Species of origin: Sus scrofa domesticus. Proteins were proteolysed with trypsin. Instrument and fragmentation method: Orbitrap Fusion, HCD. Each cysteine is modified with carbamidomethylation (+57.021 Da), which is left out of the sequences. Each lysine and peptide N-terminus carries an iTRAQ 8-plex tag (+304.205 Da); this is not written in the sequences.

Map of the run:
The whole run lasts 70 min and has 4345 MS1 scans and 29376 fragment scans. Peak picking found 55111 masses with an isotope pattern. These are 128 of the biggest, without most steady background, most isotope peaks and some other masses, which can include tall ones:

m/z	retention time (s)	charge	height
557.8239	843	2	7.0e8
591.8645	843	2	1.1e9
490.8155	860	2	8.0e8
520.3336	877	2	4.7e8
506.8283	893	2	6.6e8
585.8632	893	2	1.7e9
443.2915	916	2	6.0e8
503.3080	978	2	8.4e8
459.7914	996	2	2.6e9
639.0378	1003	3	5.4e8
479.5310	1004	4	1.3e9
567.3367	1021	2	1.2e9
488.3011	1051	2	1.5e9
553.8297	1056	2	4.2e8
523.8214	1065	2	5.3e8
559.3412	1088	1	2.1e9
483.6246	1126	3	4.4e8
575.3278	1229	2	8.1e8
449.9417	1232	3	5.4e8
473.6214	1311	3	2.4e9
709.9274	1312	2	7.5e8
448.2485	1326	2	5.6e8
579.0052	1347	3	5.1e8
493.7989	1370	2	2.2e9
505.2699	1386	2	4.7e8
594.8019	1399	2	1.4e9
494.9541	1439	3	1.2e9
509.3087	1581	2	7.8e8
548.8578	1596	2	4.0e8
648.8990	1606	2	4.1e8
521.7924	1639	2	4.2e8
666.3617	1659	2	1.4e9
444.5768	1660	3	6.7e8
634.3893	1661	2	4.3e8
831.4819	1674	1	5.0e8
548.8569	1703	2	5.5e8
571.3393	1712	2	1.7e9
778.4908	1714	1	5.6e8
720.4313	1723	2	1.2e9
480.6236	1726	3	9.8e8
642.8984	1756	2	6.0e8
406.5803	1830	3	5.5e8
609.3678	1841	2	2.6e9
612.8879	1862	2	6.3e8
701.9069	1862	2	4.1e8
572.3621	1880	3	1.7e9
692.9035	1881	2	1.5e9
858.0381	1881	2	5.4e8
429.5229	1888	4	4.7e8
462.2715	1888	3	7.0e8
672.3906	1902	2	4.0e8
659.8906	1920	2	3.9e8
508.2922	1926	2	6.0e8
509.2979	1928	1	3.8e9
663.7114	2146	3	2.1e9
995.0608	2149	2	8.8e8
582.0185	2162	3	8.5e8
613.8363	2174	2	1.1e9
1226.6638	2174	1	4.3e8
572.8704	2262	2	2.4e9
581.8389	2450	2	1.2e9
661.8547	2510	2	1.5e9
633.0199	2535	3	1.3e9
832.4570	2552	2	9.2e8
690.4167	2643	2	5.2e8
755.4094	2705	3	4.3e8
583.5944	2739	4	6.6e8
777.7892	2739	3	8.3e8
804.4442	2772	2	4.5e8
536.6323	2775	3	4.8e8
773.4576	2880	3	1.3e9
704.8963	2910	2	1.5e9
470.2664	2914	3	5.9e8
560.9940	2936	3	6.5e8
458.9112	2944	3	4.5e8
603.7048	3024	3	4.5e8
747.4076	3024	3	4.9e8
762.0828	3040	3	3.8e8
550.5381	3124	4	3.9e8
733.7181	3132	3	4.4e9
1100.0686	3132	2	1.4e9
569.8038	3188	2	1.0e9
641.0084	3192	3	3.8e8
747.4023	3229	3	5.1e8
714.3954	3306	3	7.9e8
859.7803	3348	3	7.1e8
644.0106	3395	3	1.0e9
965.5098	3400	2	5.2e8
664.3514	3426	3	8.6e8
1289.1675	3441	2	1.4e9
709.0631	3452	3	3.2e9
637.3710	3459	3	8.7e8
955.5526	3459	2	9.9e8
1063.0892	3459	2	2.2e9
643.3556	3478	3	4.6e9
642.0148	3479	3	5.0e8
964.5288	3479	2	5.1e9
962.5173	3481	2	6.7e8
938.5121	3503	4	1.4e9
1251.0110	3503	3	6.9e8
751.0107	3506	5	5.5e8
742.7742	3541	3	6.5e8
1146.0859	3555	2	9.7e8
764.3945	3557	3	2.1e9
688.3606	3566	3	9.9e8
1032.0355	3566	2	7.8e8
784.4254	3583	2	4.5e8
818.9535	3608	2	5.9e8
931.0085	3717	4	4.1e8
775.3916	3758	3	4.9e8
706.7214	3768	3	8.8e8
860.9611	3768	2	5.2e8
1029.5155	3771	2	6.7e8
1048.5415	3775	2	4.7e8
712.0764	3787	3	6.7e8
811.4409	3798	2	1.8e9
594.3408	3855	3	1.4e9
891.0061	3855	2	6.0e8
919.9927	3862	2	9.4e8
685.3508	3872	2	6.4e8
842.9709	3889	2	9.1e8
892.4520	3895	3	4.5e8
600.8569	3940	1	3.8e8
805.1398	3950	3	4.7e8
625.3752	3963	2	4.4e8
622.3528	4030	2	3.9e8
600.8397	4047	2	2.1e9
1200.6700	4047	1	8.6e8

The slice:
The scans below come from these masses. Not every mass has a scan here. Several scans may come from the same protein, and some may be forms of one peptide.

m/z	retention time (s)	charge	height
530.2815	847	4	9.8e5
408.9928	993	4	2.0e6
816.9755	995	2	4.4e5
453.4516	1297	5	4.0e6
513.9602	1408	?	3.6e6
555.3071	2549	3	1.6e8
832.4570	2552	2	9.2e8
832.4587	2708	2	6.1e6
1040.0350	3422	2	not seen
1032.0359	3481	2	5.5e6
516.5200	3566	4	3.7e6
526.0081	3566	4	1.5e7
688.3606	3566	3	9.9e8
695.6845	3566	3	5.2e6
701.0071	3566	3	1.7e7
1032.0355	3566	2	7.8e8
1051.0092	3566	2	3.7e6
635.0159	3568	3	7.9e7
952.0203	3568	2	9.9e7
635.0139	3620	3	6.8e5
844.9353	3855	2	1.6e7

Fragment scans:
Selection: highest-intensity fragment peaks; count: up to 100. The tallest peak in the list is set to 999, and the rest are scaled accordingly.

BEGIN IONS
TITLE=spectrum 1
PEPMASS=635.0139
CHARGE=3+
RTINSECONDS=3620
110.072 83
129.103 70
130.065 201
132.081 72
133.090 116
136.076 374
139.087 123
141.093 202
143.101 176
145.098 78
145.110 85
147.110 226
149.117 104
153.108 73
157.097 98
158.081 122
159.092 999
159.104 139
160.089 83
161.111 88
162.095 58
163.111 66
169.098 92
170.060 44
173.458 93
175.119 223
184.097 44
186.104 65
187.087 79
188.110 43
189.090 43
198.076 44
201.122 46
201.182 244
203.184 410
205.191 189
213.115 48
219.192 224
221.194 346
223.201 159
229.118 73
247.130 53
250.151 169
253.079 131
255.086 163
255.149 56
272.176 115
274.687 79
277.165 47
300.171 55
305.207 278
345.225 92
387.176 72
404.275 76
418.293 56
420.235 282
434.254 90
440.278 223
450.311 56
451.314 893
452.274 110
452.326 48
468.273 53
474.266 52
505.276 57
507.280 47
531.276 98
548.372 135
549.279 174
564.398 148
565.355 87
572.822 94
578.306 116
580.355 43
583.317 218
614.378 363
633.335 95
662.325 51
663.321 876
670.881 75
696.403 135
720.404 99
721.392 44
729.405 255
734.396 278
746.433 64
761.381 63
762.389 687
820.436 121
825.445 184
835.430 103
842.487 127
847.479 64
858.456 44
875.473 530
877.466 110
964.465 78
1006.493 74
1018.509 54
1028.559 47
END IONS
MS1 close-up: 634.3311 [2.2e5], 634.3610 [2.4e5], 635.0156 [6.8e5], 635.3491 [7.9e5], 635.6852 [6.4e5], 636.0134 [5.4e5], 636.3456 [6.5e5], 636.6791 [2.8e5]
ID: DENVLWLDYK (secure, 99%)
Ion assignments: {"y1": 451.31, "y2": 614.38, "y3": 729.41, "y4": 842.49, "y5": 1028.56, "b1": 420.24, "b2": 549.28, "b3": 663.32, "b4": 762.39, "b5": 875.47, "a4": 734.40, "a5": 847.48, "Y immonium": 136.08, "W immonium": 159.09}

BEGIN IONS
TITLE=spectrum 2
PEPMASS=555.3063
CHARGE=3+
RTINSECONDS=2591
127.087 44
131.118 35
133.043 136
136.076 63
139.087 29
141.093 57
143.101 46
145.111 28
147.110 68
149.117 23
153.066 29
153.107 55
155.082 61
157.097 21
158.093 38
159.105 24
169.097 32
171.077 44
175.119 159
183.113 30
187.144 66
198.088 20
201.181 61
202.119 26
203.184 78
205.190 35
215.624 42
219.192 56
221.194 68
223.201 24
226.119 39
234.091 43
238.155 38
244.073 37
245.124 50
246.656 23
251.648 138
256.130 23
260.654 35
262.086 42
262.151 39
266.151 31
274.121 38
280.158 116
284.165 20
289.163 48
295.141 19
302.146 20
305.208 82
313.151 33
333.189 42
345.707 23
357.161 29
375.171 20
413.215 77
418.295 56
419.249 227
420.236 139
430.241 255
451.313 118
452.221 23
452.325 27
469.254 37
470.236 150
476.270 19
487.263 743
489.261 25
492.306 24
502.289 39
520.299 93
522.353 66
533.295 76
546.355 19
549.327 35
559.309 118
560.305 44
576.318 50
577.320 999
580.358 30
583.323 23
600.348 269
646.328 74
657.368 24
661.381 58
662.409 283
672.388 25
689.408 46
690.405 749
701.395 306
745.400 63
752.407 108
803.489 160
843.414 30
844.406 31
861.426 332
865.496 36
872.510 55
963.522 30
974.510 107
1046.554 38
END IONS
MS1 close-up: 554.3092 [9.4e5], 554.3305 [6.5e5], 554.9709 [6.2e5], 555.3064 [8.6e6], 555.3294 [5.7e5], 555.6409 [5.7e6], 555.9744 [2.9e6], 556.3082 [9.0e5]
ID: NTGIICTIGPASR (secure, 99%)
Ion assignments: {"y1": 175.12, "y2": 262.15, "y3": 333.19, "y4": 430.24, "y4^2": 215.62, "y5": 487.26, "y6": 600.35, "y7": 701.40, "y8": 861.43, "y9": 974.51, "b2": 520.30, "b3": 577.32, "b4": 690.41, "b5": 803.49, "b6": 963.52, "y1-NH3": 158.09, "y2-NH3": 245.12, "y4-NH3": 413.22, "y5-H2O": 469.25, "y5-NH3": 470.24, "y6-NH3": 583.32, "y8-H2O": 843.41, "y8-NH3": 844.41, "b2-H2O": 502.29, "b3-H2O": 559.31, "b7-H2O": 1046.55, "a2": 492.31, "a3": 549.33, "int(GP-CO)": 127.09, "int(GP)": 155.08, "int(PA)": 169.10, "int(GPA)": 226.12, "int(CT-CO)": 234.09, "int(PAS)": 256.13, "int(CT)": 262.09, "int(IC)": 274.12, "int(GPAS)": 313.15, "int(ICT-H2O)": 357.16, "int(ICT)": 375.17, "C(cam) immonium": 133.04}

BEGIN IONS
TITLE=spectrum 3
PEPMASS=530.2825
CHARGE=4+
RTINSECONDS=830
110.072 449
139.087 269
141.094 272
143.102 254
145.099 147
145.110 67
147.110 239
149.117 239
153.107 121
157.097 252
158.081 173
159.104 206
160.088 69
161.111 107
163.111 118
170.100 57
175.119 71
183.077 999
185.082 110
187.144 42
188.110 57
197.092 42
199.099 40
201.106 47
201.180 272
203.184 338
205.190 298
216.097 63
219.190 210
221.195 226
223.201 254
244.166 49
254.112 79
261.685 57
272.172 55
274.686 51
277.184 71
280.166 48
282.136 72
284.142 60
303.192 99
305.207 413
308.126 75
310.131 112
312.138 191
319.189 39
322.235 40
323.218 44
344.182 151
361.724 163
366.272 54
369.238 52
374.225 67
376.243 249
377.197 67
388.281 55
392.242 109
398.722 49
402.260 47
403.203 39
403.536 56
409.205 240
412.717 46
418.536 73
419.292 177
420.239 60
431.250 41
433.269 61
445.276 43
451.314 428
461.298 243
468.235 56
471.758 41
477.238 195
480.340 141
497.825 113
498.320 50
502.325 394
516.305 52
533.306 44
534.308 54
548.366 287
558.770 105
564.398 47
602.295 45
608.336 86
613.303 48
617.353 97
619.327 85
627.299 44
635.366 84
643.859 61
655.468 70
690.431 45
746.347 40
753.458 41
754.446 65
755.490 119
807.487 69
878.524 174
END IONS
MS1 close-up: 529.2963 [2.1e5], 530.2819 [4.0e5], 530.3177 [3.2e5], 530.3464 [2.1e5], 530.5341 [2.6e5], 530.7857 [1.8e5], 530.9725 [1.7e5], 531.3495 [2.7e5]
ID: SHGTHEYHAETIK (favoured, 75%)
Ion assignments: {"y1": 451.31, "y2": 564.40, "y5^2": 433.27, "b1": 392.24, "b5^2": 412.72, "b6^2": 477.24, "b7^2": 558.77, "b8^2": 627.30, "b8^3": 418.54, "b6-H2O^2": 468.24, "H immonium": 110.07}

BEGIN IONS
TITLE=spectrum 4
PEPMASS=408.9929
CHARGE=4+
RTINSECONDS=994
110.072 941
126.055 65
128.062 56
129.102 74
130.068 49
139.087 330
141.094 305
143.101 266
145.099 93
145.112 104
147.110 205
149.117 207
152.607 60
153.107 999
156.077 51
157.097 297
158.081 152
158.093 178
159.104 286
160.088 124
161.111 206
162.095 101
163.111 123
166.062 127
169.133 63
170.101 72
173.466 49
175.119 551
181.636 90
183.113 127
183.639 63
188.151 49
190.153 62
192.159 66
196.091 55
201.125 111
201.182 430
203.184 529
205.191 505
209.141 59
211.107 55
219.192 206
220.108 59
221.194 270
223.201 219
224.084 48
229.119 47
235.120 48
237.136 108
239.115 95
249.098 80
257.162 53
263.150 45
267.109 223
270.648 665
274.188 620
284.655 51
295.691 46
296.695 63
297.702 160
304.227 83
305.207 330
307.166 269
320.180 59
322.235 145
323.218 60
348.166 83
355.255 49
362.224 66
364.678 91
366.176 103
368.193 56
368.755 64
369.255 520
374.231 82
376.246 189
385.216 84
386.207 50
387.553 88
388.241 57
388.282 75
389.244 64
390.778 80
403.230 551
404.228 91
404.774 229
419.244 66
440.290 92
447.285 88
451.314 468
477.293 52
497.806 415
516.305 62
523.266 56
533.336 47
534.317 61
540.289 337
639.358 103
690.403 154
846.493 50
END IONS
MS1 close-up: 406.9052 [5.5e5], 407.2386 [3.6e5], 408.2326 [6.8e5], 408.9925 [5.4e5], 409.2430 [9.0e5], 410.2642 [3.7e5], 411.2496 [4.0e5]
ID: KAADVHEVR (secure, 99%)
Ion assignments: {"y1": 175.12, "y2": 274.19, "y3": 403.23, "y4": 540.29, "y4^2": 270.65, "y5": 639.36, "y5^2": 320.18, "b1^2": 369.26, "b2^2": 404.77, "b3^2": 440.29, "b4^2": 497.81, "y1-NH3": 158.09, "y2-NH3": 257.16, "y3-H2O": 385.22, "y3-NH3": 386.21, "y4-NH3": 523.27, "int(VHE-H2O)": 348.17, "int(VHE)": 366.18, "H immonium": 110.07}

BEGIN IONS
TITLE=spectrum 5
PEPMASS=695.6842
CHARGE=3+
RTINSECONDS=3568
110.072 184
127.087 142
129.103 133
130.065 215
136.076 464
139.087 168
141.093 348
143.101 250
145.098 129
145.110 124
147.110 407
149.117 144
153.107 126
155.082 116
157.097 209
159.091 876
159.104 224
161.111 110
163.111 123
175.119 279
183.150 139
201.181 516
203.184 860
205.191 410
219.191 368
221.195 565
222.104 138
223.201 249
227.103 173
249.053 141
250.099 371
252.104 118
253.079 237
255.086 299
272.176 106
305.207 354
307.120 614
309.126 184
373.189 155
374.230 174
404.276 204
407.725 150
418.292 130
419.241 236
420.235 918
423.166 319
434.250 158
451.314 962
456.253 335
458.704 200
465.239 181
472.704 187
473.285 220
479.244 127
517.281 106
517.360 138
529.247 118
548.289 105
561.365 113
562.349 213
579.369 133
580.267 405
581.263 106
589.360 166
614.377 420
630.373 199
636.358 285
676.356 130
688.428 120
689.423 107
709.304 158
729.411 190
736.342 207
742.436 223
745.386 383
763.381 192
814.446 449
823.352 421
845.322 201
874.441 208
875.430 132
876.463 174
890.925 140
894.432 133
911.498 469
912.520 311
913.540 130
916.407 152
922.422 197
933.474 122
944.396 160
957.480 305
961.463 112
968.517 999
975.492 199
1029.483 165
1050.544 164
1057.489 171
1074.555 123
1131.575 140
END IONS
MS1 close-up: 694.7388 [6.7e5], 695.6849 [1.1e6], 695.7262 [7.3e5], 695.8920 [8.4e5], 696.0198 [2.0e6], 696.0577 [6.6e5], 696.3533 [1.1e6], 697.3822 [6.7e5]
Relative to scan 1, this peptide measures about 182.01 Da heavier. The peaks in common include scan 1's y1, y2 and y3. Moved by the same mass: that scan's b3 to 845.32 (b4 here), b4 to 944.40 (b5 here), b5 to 1057.49 (b6 here).
ID: CDENVLWLDYK with a sodium ion in place of a proton (+21.982 Da); the site is not settled (favoured, 75%)
Ion assignments: {"y1": 451.31, "y2": 614.38, "y3": 729.41, "b1": 465.24, "b2": 580.27, "b4": 845.32, "b5": 944.40, "b6": 1057.49, "a5": 916.41, "a6": 1029.48, "Y immonium": 136.08, "W immonium": 159.09, "intact tag": 305.21}

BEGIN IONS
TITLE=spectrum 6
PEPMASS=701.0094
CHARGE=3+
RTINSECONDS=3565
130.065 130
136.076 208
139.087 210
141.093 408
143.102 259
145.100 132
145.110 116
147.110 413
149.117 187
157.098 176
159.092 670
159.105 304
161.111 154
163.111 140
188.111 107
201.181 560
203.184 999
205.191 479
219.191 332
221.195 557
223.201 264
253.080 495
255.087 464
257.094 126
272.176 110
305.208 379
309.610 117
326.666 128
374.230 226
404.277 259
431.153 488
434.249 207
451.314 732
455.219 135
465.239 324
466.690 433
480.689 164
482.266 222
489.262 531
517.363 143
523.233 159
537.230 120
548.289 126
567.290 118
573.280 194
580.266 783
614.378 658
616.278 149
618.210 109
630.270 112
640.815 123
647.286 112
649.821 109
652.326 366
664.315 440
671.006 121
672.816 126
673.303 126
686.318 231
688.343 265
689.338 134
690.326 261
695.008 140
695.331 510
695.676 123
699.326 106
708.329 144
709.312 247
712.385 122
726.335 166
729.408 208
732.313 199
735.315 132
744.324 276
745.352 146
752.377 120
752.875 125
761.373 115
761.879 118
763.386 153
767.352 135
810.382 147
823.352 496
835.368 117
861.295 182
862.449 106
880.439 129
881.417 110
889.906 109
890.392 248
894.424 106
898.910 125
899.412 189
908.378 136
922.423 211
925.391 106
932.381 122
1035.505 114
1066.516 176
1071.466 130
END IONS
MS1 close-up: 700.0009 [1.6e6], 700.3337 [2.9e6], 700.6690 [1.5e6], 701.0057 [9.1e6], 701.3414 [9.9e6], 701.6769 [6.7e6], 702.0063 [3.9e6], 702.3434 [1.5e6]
ID: CDENVLWLDYK and a calcium ion in place of two protons (+37.947 Da), position not fixed by the fragments (probable, 90%)
Ion assignments: {"y1": 451.31, "y2": 614.38, "y3": 767.35, "y4": 880.44, "y5": 1066.52, "y9^2": 761.37, "b1": 465.24, "b2": 580.27, "b3": 709.31, "b4": 823.35, "b5": 922.42, "b6": 1035.51, "y8-NH3^2": 688.34, "y9-H2O^2": 752.38, "y9-NH3^2": 752.88, "y10-NH3^2": 810.38, "a5": 894.42, "precursor-H2O^3": 695.01, "precursor-NH3^3": 695.33, "Y immonium": 136.08, "W immonium": 159.09, "y9^2 isotope": 761.88}

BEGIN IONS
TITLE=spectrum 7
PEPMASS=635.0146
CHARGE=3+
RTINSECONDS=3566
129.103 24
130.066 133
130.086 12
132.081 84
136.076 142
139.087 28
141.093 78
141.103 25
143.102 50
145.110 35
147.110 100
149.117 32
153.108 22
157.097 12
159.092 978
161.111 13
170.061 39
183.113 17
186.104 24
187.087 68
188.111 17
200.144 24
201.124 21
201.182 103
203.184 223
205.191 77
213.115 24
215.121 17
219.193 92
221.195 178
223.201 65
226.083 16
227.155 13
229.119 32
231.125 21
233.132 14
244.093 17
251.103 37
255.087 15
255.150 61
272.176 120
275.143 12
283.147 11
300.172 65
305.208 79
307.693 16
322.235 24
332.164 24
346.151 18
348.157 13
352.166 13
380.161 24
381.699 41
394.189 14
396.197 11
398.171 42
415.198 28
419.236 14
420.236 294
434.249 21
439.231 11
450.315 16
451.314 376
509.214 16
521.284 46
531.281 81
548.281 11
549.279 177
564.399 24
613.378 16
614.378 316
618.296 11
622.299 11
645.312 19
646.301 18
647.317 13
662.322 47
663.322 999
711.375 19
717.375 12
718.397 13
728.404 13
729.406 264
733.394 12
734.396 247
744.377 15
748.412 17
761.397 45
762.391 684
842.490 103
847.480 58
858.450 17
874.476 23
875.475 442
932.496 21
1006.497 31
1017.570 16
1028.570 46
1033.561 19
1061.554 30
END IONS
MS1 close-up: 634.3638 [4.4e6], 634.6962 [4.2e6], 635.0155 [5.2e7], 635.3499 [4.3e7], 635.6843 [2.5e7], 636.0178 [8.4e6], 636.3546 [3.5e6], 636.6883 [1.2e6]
Same precursor as scan 1. The peaks in common include that scan's b3, b4, b5, y1, y2, y3, y4 and y5.
ID: DENVLWLDYK (secure, 99%)
Ion assignments: {"y1": 451.31, "y2": 614.38, "y2^2": 307.69, "y3": 729.41, "y4": 842.49, "y5": 1028.57, "b1": 420.24, "b2": 549.28, "b3": 663.32, "b4": 762.39, "b5": 875.48, "b6": 1061.55, "y9-H2O^2": 733.39, "b3-H2O": 645.31, "b3-NH3": 646.30, "b4-H2O": 744.38, "b5-NH3": 858.45, "a2": 521.28, "a4": 734.40, "a5": 847.48, "a6": 1033.56, "int(LD-CO)": 201.12, "int(EN-H2O)": 226.08, "int(LD)": 229.12, "int(EN)": 244.09, "int(LW-CO)": 272.18, "int(LW)": 300.17, "int(WLD)": 415.20, "Y immonium": 136.08, "W immonium": 159.09}

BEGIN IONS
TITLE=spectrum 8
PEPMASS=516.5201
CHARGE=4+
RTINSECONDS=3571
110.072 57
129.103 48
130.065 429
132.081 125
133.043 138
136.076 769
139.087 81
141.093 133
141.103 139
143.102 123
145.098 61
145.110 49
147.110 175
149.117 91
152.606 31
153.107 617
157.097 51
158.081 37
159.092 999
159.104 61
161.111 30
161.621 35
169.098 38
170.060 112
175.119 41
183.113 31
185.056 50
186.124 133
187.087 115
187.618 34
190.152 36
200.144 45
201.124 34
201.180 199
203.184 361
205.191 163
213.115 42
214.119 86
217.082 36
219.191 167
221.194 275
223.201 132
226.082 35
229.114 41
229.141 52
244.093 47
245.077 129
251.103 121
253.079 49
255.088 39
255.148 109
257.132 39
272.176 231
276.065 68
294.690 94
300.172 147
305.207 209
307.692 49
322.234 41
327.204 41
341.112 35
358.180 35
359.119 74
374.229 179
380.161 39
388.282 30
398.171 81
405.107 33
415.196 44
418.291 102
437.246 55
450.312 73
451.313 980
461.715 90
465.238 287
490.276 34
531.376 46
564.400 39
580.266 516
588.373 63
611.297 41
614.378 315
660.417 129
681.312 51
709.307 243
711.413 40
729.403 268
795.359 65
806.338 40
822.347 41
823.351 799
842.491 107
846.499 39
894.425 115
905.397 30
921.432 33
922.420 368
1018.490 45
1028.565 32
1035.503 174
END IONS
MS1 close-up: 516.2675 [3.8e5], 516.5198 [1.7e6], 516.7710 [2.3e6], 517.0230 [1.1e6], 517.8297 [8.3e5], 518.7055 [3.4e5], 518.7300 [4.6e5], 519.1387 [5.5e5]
Compared with scan 6, this peptide measures about 37.96 Da lighter. The peaks in common include that scan's b1, b2, b3, b4, b5, b6, y1 and y2. Shifted by that mass: that scan's y3 to 729.40, y4 to 842.49, y5 to 1028.57.
ID: CDENVLWLDYK (secure, 99%)
Ion assignments: {"y1": 451.31, "y2": 614.38, "y2^2": 307.69, "y3": 729.40, "y4": 842.49, "y5": 1028.57, "b1": 465.24, "b2": 580.27, "b3": 709.31, "b4": 823.35, "b5": 922.42, "b6": 1035.50, "b5-NH3": 905.40, "a1": 437.25, "a3": 681.31, "a4": 795.36, "a5": 894.43, "int(NV-CO)": 186.12, "int(NV)": 214.12, "int(DE-CO)": 217.08, "int(EN-H2O)": 226.08, "int(EN)": 244.09, "int(DE)": 245.08, "int(DEN)": 359.12, "int(WLD)": 415.20, "C(cam) immonium": 133.04, "Y immonium": 136.08, "W immonium": 159.09}

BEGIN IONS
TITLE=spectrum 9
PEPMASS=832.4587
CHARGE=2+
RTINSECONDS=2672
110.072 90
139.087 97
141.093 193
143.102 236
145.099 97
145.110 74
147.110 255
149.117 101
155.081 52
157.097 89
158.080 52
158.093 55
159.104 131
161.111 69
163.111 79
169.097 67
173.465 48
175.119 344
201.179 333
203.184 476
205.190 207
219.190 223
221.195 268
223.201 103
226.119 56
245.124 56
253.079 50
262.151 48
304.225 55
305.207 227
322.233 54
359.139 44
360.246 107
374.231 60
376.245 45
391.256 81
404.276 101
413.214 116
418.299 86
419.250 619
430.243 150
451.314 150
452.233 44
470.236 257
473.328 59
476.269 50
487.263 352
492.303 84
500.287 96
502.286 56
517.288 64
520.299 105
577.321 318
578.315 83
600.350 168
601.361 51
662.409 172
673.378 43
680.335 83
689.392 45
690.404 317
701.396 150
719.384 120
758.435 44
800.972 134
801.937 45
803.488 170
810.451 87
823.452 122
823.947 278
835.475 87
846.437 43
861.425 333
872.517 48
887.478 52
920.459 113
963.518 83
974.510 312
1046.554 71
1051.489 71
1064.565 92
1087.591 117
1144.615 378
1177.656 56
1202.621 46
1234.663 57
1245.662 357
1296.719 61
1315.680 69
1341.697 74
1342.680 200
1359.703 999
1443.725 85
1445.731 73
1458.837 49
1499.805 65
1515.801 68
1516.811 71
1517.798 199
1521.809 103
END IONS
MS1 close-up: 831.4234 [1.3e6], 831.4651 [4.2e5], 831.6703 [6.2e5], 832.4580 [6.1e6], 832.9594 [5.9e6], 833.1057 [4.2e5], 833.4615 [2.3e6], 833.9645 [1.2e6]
Same neutral mass as scan 2, in a different charge state. The peaks in common include that scan's y1, y2, y4, y5, y6, y7, y8 and y9.
ID: NTGIICTIGPASR (secure, 99%)
Ion assignments: {"y1": 175.12, "y2": 262.15, "y4": 430.24, "y5": 487.26, "y6": 600.35, "y7": 701.40, "y8": 861.43, "y9": 974.51, "y10": 1087.59, "y11": 1144.62, "y12": 1245.66, "b1": 419.25, "b2": 520.30, "b3": 577.32, "b4": 690.40, "b5": 803.49, "b6": 963.52, "b7": 1064.57, "b8": 1177.66, "b9": 1234.66, "y1-NH3": 158.09, "y2-NH3": 245.12, "y4-NH3": 413.21, "y5-NH3": 470.24, "b2-H2O": 502.29, "b4-NH3": 673.38, "b7-H2O": 1046.55, "a1": 391.26, "a2": 492.30, "a4": 662.41, "precursor-H2O^2": 823.45, "precursor-NH3^2": 823.95, "int(GP)": 155.08, "int(PA)": 169.10, "int(GPA)": 226.12}

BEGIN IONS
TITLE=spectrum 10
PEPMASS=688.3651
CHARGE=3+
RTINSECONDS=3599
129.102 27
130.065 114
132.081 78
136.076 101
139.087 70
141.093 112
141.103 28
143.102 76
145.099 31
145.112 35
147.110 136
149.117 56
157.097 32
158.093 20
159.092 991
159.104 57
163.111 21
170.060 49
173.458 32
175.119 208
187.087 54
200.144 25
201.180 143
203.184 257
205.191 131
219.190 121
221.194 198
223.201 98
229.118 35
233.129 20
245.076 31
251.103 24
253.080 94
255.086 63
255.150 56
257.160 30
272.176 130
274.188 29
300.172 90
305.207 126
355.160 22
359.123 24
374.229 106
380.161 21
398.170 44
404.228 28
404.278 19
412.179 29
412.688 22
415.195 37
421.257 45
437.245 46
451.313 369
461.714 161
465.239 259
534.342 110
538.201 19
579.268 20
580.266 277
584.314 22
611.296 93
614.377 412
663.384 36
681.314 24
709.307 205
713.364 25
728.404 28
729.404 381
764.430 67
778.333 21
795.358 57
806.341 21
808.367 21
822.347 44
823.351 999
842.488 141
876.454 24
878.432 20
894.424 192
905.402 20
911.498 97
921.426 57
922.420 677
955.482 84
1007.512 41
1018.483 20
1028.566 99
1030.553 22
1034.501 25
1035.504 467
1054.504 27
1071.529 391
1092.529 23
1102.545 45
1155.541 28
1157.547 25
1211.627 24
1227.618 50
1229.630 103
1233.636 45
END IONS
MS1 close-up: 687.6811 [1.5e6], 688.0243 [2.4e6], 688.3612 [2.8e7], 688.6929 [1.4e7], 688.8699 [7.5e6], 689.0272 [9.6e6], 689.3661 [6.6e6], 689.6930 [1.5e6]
Same neutral mass as scan 8, in a different charge state and at about the same time. The peaks in common include that scan's b4, b5, b6, y1, y2, y3, y4 and y5.
ID: CDENVLWLDYK (secure, 99%)
Ion assignments: {"y1": 451.31, "y2": 614.38, "y3": 729.40, "y4": 842.49, "y5": 1028.57, "b1": 465.24, "b2": 580.27, "b3": 709.31, "b4": 823.35, "b5": 922.42, "b6": 1035.50, "b6-NH3": 1018.48, "a1": 437.25, "a3": 681.31, "a4": 795.36, "a5": 894.42, "a6": 1007.51, "int(LD)": 229.12, "int(DE)": 245.08, "int(WLD)": 415.20, "Y immonium": 136.08, "W immonium": 159.09}

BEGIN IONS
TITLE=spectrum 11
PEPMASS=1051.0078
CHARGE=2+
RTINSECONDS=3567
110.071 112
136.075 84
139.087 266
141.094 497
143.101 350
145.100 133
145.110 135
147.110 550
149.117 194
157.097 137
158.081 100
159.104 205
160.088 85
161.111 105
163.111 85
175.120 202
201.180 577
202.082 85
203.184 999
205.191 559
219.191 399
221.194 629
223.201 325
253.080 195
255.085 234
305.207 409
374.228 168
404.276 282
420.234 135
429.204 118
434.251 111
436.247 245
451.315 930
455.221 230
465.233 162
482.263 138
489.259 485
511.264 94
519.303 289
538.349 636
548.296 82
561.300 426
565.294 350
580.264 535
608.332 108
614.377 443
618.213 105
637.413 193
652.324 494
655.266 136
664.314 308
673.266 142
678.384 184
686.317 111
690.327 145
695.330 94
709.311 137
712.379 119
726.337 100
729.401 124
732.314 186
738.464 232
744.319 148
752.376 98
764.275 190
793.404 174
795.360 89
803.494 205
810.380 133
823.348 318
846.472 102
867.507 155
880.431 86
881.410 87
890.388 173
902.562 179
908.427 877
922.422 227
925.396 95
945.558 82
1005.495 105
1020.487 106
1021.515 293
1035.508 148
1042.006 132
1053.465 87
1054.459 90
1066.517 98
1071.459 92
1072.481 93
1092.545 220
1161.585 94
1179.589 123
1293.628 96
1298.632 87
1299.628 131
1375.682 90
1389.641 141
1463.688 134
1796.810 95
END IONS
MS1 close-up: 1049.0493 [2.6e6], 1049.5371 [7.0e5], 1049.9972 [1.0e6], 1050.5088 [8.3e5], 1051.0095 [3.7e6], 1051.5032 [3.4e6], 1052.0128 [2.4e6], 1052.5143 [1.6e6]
The same neutral mass as scan 6, in a different charge state and at about the same time. The peaks in common include that scan's b3, b4, b5, b6, y1, y2, y4 and y5.
ID: CDENVLWLDYK + a calcium ion in place of two protons (+37.947 Da) (site open) (probable, 90%)
Ion assignments: {"y1": 451.32, "y2": 614.38, "y4": 880.43, "y5": 1066.52, "y6": 1179.59, "b1": 465.23, "b2": 580.26, "b3": 709.31, "b4": 823.35, "b5": 922.42, "b6": 1035.51, "y6-H2O": 1161.59, "y8-NH3": 1375.68, "y9-H2O^2": 752.38, "y10-NH3^2": 810.38, "a4": 795.36, "precursor-H2O^2": 1042.01, "Y immonium": 136.08}

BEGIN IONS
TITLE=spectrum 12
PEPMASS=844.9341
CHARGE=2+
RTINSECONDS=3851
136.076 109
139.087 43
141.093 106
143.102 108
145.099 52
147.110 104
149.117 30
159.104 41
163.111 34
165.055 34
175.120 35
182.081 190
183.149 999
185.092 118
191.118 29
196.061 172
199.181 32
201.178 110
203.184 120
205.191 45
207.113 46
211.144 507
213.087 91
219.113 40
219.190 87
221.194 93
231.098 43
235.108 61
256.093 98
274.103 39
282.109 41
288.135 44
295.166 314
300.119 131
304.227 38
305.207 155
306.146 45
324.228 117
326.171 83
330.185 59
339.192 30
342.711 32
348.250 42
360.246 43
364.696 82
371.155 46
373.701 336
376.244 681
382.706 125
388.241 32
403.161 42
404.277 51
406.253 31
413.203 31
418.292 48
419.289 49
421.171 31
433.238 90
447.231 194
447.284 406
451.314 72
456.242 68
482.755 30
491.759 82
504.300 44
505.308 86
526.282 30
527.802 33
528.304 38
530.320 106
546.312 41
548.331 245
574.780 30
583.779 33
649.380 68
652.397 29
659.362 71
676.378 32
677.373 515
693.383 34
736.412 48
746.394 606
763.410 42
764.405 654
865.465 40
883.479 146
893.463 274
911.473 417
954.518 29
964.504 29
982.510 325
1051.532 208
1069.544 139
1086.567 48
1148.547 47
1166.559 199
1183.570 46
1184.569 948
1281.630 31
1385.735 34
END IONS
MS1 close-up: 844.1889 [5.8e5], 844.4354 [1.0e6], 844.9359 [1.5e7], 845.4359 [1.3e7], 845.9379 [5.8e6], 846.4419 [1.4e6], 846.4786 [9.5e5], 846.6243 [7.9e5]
ID: AATESFASDPILY (secure, 99%)
Ion assignments: {"y1": 182.08, "y2": 295.17, "b1": 376.24, "b2": 447.28, "b3": 548.33, "b4": 677.37, "b5": 764.41, "b6": 911.47, "b7": 982.51, "b8": 1069.54, "b9": 1184.57, "b10": 1281.63, "b3-H2O": 530.32, "b4-H2O": 659.36, "b5-H2O": 746.39, "b6-H2O": 893.46, "b7-H2O": 964.50, "b8-H2O": 1051.53, "b9-H2O": 1166.56, "a1": 348.25, "a2": 419.29, "a4": 649.38, "a5": 736.41, "a6": 883.48, "a7": 954.52, "int(PI-CO)": 183.15, "int(DP-CO)": 185.09, "int(FA-CO)": 191.12, "int(SF-CO)": 207.11, "int(PI)": 211.14, "int(DP)": 213.09, "int(FA)": 219.11, "int(TE)": 231.10, "int(SF)": 235.11, "int(ASD-H2O)": 256.09, "int(ASD)": 274.10, "int(SDP-H2O)": 282.11, "int(SFA-H2O)": 288.14, "int(SDP)": 300.12, "int(SFA)": 306.15, "int(PIL)": 324.23, "int(DPI)": 326.17, "int(ASDP)": 371.16, "int(SDPI)": 413.20, "int(FASD)": 421.17, "Y immonium": 136.08}

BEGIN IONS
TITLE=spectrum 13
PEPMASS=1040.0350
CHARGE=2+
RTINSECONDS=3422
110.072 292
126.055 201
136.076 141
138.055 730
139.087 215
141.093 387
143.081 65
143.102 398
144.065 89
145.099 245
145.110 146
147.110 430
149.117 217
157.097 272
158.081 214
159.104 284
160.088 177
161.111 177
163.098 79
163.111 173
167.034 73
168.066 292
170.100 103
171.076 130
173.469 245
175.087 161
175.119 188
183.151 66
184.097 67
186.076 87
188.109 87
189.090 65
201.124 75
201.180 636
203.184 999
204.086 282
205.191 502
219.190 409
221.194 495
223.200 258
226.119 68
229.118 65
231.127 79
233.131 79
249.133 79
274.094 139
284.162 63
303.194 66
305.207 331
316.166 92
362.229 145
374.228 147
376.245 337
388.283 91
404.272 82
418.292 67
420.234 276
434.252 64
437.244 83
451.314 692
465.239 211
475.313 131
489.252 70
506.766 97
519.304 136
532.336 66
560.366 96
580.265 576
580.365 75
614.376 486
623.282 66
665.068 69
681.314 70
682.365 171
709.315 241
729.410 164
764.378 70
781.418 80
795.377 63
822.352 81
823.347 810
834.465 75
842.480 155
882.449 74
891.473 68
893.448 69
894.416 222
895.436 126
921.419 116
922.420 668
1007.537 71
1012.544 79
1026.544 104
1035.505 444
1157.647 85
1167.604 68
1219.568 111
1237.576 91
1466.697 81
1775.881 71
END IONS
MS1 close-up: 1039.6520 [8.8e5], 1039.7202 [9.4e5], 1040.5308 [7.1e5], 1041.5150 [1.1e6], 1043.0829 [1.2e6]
Relative to scan 10, this peptide measures about 15.98 Da heavier. Recurring here: that scan's b3, b4, b5, b6, y1, y2, y3 and y4.
ID: CDENVLW[+15.9949]LDYK (probable, 90%)
Ion assignments: {"y1": 451.31, "y2": 614.38, "y3": 729.41, "y4": 842.48, "y6": 1157.65, "b1": 465.24, "b2": 580.27, "b3": 709.32, "b4": 823.35, "b5": 922.42, "b6": 1035.51, "b7": 1237.58, "y5-H2O": 1026.54, "b7-H2O": 1219.57, "a1": 437.24, "a3": 681.31, "Y immonium": 136.08}

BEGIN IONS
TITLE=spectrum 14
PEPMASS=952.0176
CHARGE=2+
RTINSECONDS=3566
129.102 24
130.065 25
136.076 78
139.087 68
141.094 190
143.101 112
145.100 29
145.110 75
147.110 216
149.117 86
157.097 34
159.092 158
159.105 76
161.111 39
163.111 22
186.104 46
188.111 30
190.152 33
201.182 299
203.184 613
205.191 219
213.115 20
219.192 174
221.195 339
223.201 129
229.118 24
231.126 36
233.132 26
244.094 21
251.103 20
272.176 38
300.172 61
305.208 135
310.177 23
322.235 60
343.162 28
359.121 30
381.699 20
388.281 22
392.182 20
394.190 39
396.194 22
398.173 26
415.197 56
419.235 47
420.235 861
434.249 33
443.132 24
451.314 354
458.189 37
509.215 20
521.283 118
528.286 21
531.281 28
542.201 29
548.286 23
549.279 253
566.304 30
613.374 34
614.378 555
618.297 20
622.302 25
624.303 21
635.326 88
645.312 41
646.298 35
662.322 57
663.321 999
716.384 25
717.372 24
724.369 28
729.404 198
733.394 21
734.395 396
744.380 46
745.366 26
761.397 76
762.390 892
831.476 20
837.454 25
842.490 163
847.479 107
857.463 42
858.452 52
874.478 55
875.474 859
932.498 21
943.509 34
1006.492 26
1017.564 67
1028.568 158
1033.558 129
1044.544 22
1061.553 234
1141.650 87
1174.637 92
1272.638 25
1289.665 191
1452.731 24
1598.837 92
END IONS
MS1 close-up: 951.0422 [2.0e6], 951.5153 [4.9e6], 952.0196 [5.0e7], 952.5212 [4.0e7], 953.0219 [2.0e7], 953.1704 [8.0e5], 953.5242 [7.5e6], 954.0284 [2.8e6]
The same neutral mass as scan 1, at another charge. Recurring here: that scan's b3, b4, b5, y1, y2, y3, y4 and y5.
ID: DENVLWLDYK (secure, 99%)
Ion assignments: {"y1": 451.31, "y2": 614.38, "y3": 729.40, "y4": 842.49, "y5": 1028.57, "y6": 1141.65, "b1": 420.24, "b2": 549.28, "b3": 663.32, "b4": 762.39, "b5": 875.47, "b6": 1061.55, "b7": 1174.64, "b8": 1289.67, "b9": 1452.73, "y9-H2O^2": 733.39, "b3-H2O": 645.31, "b3-NH3": 646.30, "b4-H2O": 744.38, "b4-NH3": 745.37, "b5-H2O": 857.46, "b5-NH3": 858.45, "b8-NH3": 1272.64, "a2": 521.28, "a3": 635.33, "a4": 734.40, "a5": 847.48, "a6": 1033.56, "precursor-NH3^2": 943.51, "int(LD)": 229.12, "int(EN)": 244.09, "int(LW-CO)": 272.18, "int(LW)": 300.17, "int(ENV)": 343.16, "int(LDY)": 392.18, "int(WLD)": 415.20, "Y immonium": 136.08, "W immonium": 159.09}

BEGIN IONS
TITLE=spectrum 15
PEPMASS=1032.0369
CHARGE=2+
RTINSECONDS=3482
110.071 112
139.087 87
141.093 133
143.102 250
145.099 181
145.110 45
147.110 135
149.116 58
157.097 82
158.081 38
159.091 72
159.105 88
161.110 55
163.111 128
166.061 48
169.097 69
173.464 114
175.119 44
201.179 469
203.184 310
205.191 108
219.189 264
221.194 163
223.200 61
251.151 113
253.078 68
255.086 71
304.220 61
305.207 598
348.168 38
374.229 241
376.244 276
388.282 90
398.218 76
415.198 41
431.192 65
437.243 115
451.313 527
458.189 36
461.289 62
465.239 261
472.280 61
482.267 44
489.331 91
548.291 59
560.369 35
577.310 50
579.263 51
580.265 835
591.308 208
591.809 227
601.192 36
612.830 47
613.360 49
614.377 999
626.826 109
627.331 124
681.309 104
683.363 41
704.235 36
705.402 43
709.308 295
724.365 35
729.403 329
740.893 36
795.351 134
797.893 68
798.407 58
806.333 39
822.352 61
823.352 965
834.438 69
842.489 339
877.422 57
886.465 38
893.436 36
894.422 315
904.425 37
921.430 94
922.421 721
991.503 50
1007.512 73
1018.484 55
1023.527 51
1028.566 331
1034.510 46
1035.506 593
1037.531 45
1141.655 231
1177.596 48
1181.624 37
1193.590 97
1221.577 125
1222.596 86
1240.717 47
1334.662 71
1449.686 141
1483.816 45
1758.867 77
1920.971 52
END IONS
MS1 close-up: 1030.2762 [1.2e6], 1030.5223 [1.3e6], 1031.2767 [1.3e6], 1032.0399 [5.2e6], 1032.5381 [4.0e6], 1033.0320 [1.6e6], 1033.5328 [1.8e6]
Same neutral mass as scan 8, in a different charge state. The peaks in common include scan 8's b4, b5, b6, y1, y2, y3, y4 and y5.
ID: CDENVLWLDYK (secure, 99%)
Ion assignments: {"y1": 451.31, "y2": 614.38, "y3": 729.40, "y4": 842.49, "y5": 1028.57, "y6": 1141.66, "y7": 1240.72, "y9": 1483.82, "b1": 465.24, "b2": 580.27, "b3": 709.31, "b4": 823.35, "b5": 922.42, "b6": 1035.51, "b7": 1221.58, "b8": 1334.66, "b9": 1449.69, "b4-NH3": 806.33, "b6-NH3": 1018.48, "a1": 437.24, "a3": 681.31, "a4": 795.35, "a5": 894.42, "a6": 1007.51, "a7": 1193.59, "precursor-NH3^2": 1023.53, "W immonium": 159.09}

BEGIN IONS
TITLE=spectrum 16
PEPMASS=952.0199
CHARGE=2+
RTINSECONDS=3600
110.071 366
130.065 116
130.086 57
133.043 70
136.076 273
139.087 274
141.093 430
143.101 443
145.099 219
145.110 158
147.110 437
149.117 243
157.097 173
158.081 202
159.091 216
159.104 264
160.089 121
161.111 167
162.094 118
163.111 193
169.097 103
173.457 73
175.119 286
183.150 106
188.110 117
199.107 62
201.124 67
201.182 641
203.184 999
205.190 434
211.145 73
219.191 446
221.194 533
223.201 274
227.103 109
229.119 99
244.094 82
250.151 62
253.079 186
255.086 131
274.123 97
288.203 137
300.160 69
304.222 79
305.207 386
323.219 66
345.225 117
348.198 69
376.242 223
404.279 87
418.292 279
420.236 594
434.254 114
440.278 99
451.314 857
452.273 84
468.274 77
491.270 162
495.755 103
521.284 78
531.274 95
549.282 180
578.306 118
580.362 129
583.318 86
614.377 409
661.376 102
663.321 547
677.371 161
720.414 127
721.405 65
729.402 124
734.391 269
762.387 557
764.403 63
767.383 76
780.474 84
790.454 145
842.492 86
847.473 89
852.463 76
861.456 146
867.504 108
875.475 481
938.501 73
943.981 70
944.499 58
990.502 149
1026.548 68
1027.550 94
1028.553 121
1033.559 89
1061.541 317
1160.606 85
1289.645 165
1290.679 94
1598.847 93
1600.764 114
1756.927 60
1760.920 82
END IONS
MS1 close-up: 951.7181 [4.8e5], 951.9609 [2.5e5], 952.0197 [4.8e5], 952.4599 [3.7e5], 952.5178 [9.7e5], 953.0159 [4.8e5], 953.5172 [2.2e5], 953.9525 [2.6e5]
The same neutral mass as scan 7, in a different charge state. Shared peaks include scan 7's b4, b5, b6, y1, y2, y3, y4 and y5.
ID: DENVLWLDYK (secure, 99%)
Ion assignments: {"y1": 451.31, "y2": 614.38, "y3": 729.40, "y4": 842.49, "y5": 1028.55, "b1": 420.24, "b2": 549.28, "b3": 663.32, "b4": 762.39, "b5": 875.48, "b6": 1061.54, "b8": 1289.65, "b2-H2O": 531.27, "a2": 521.28, "a4": 734.39, "a5": 847.47, "a6": 1033.56, "Y immonium": 136.08, "W immonium": 159.09}

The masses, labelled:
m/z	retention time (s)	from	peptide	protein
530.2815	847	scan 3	SHGTHEYHAETIK (uncertain)	PKM, if the peptide is right
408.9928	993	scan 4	KAADVHEVR	PKM
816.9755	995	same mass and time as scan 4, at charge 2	KAADVHEVR	PKM
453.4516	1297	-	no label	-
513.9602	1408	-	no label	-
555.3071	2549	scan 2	NTGIICTIGPASR	PKM
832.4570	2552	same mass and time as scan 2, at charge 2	NTGIICTIGPASR	PKM
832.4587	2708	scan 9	NTGIICTIGPASR	PKM
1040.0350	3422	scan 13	CDENVLW[+15.9949]LDYK	PKM
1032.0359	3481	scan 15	CDENVLWLDYK	PKM
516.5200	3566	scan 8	CDENVLWLDYK	PKM
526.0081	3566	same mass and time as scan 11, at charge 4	CDENVLWLDYK + a calcium ion in place of two protons (+37.947 Da) (site open)	PKM
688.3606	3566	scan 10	CDENVLWLDYK	PKM
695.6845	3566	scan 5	CDENVLWLDYK plus a sodium ion in place of a proton (+21.982 Da), site not determined (uncertain)	PKM, if the peptide is right
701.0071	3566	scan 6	CDENVLWLDYK and a calcium ion in place of two protons (+37.947 Da), position not fixed by the fragments	PKM
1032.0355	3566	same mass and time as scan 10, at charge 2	CDENVLWLDYK	PKM
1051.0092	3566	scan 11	CDENVLWLDYK + a calcium ion in place of two protons (+37.947 Da) (site open)	PKM
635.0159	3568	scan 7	DENVLWLDYK	PKM
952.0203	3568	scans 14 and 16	DENVLWLDYK	PKM
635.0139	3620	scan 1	DENVLWLDYK	PKM
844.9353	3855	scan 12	AATESFASDPILY	PKM

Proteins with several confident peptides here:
- Scans 1, 2, 4, 6, 7, 8, 9, 10, 11, 12, 13, 14, 15 and 16: 5 peptides of Multifunctional fusion protein (PKM, A0A8D0Y5R0). These scans cover residues 650-662, 699-711, 758-768 and 853-861 of its 1137 residues. Scans 3 and 5 may belong here too.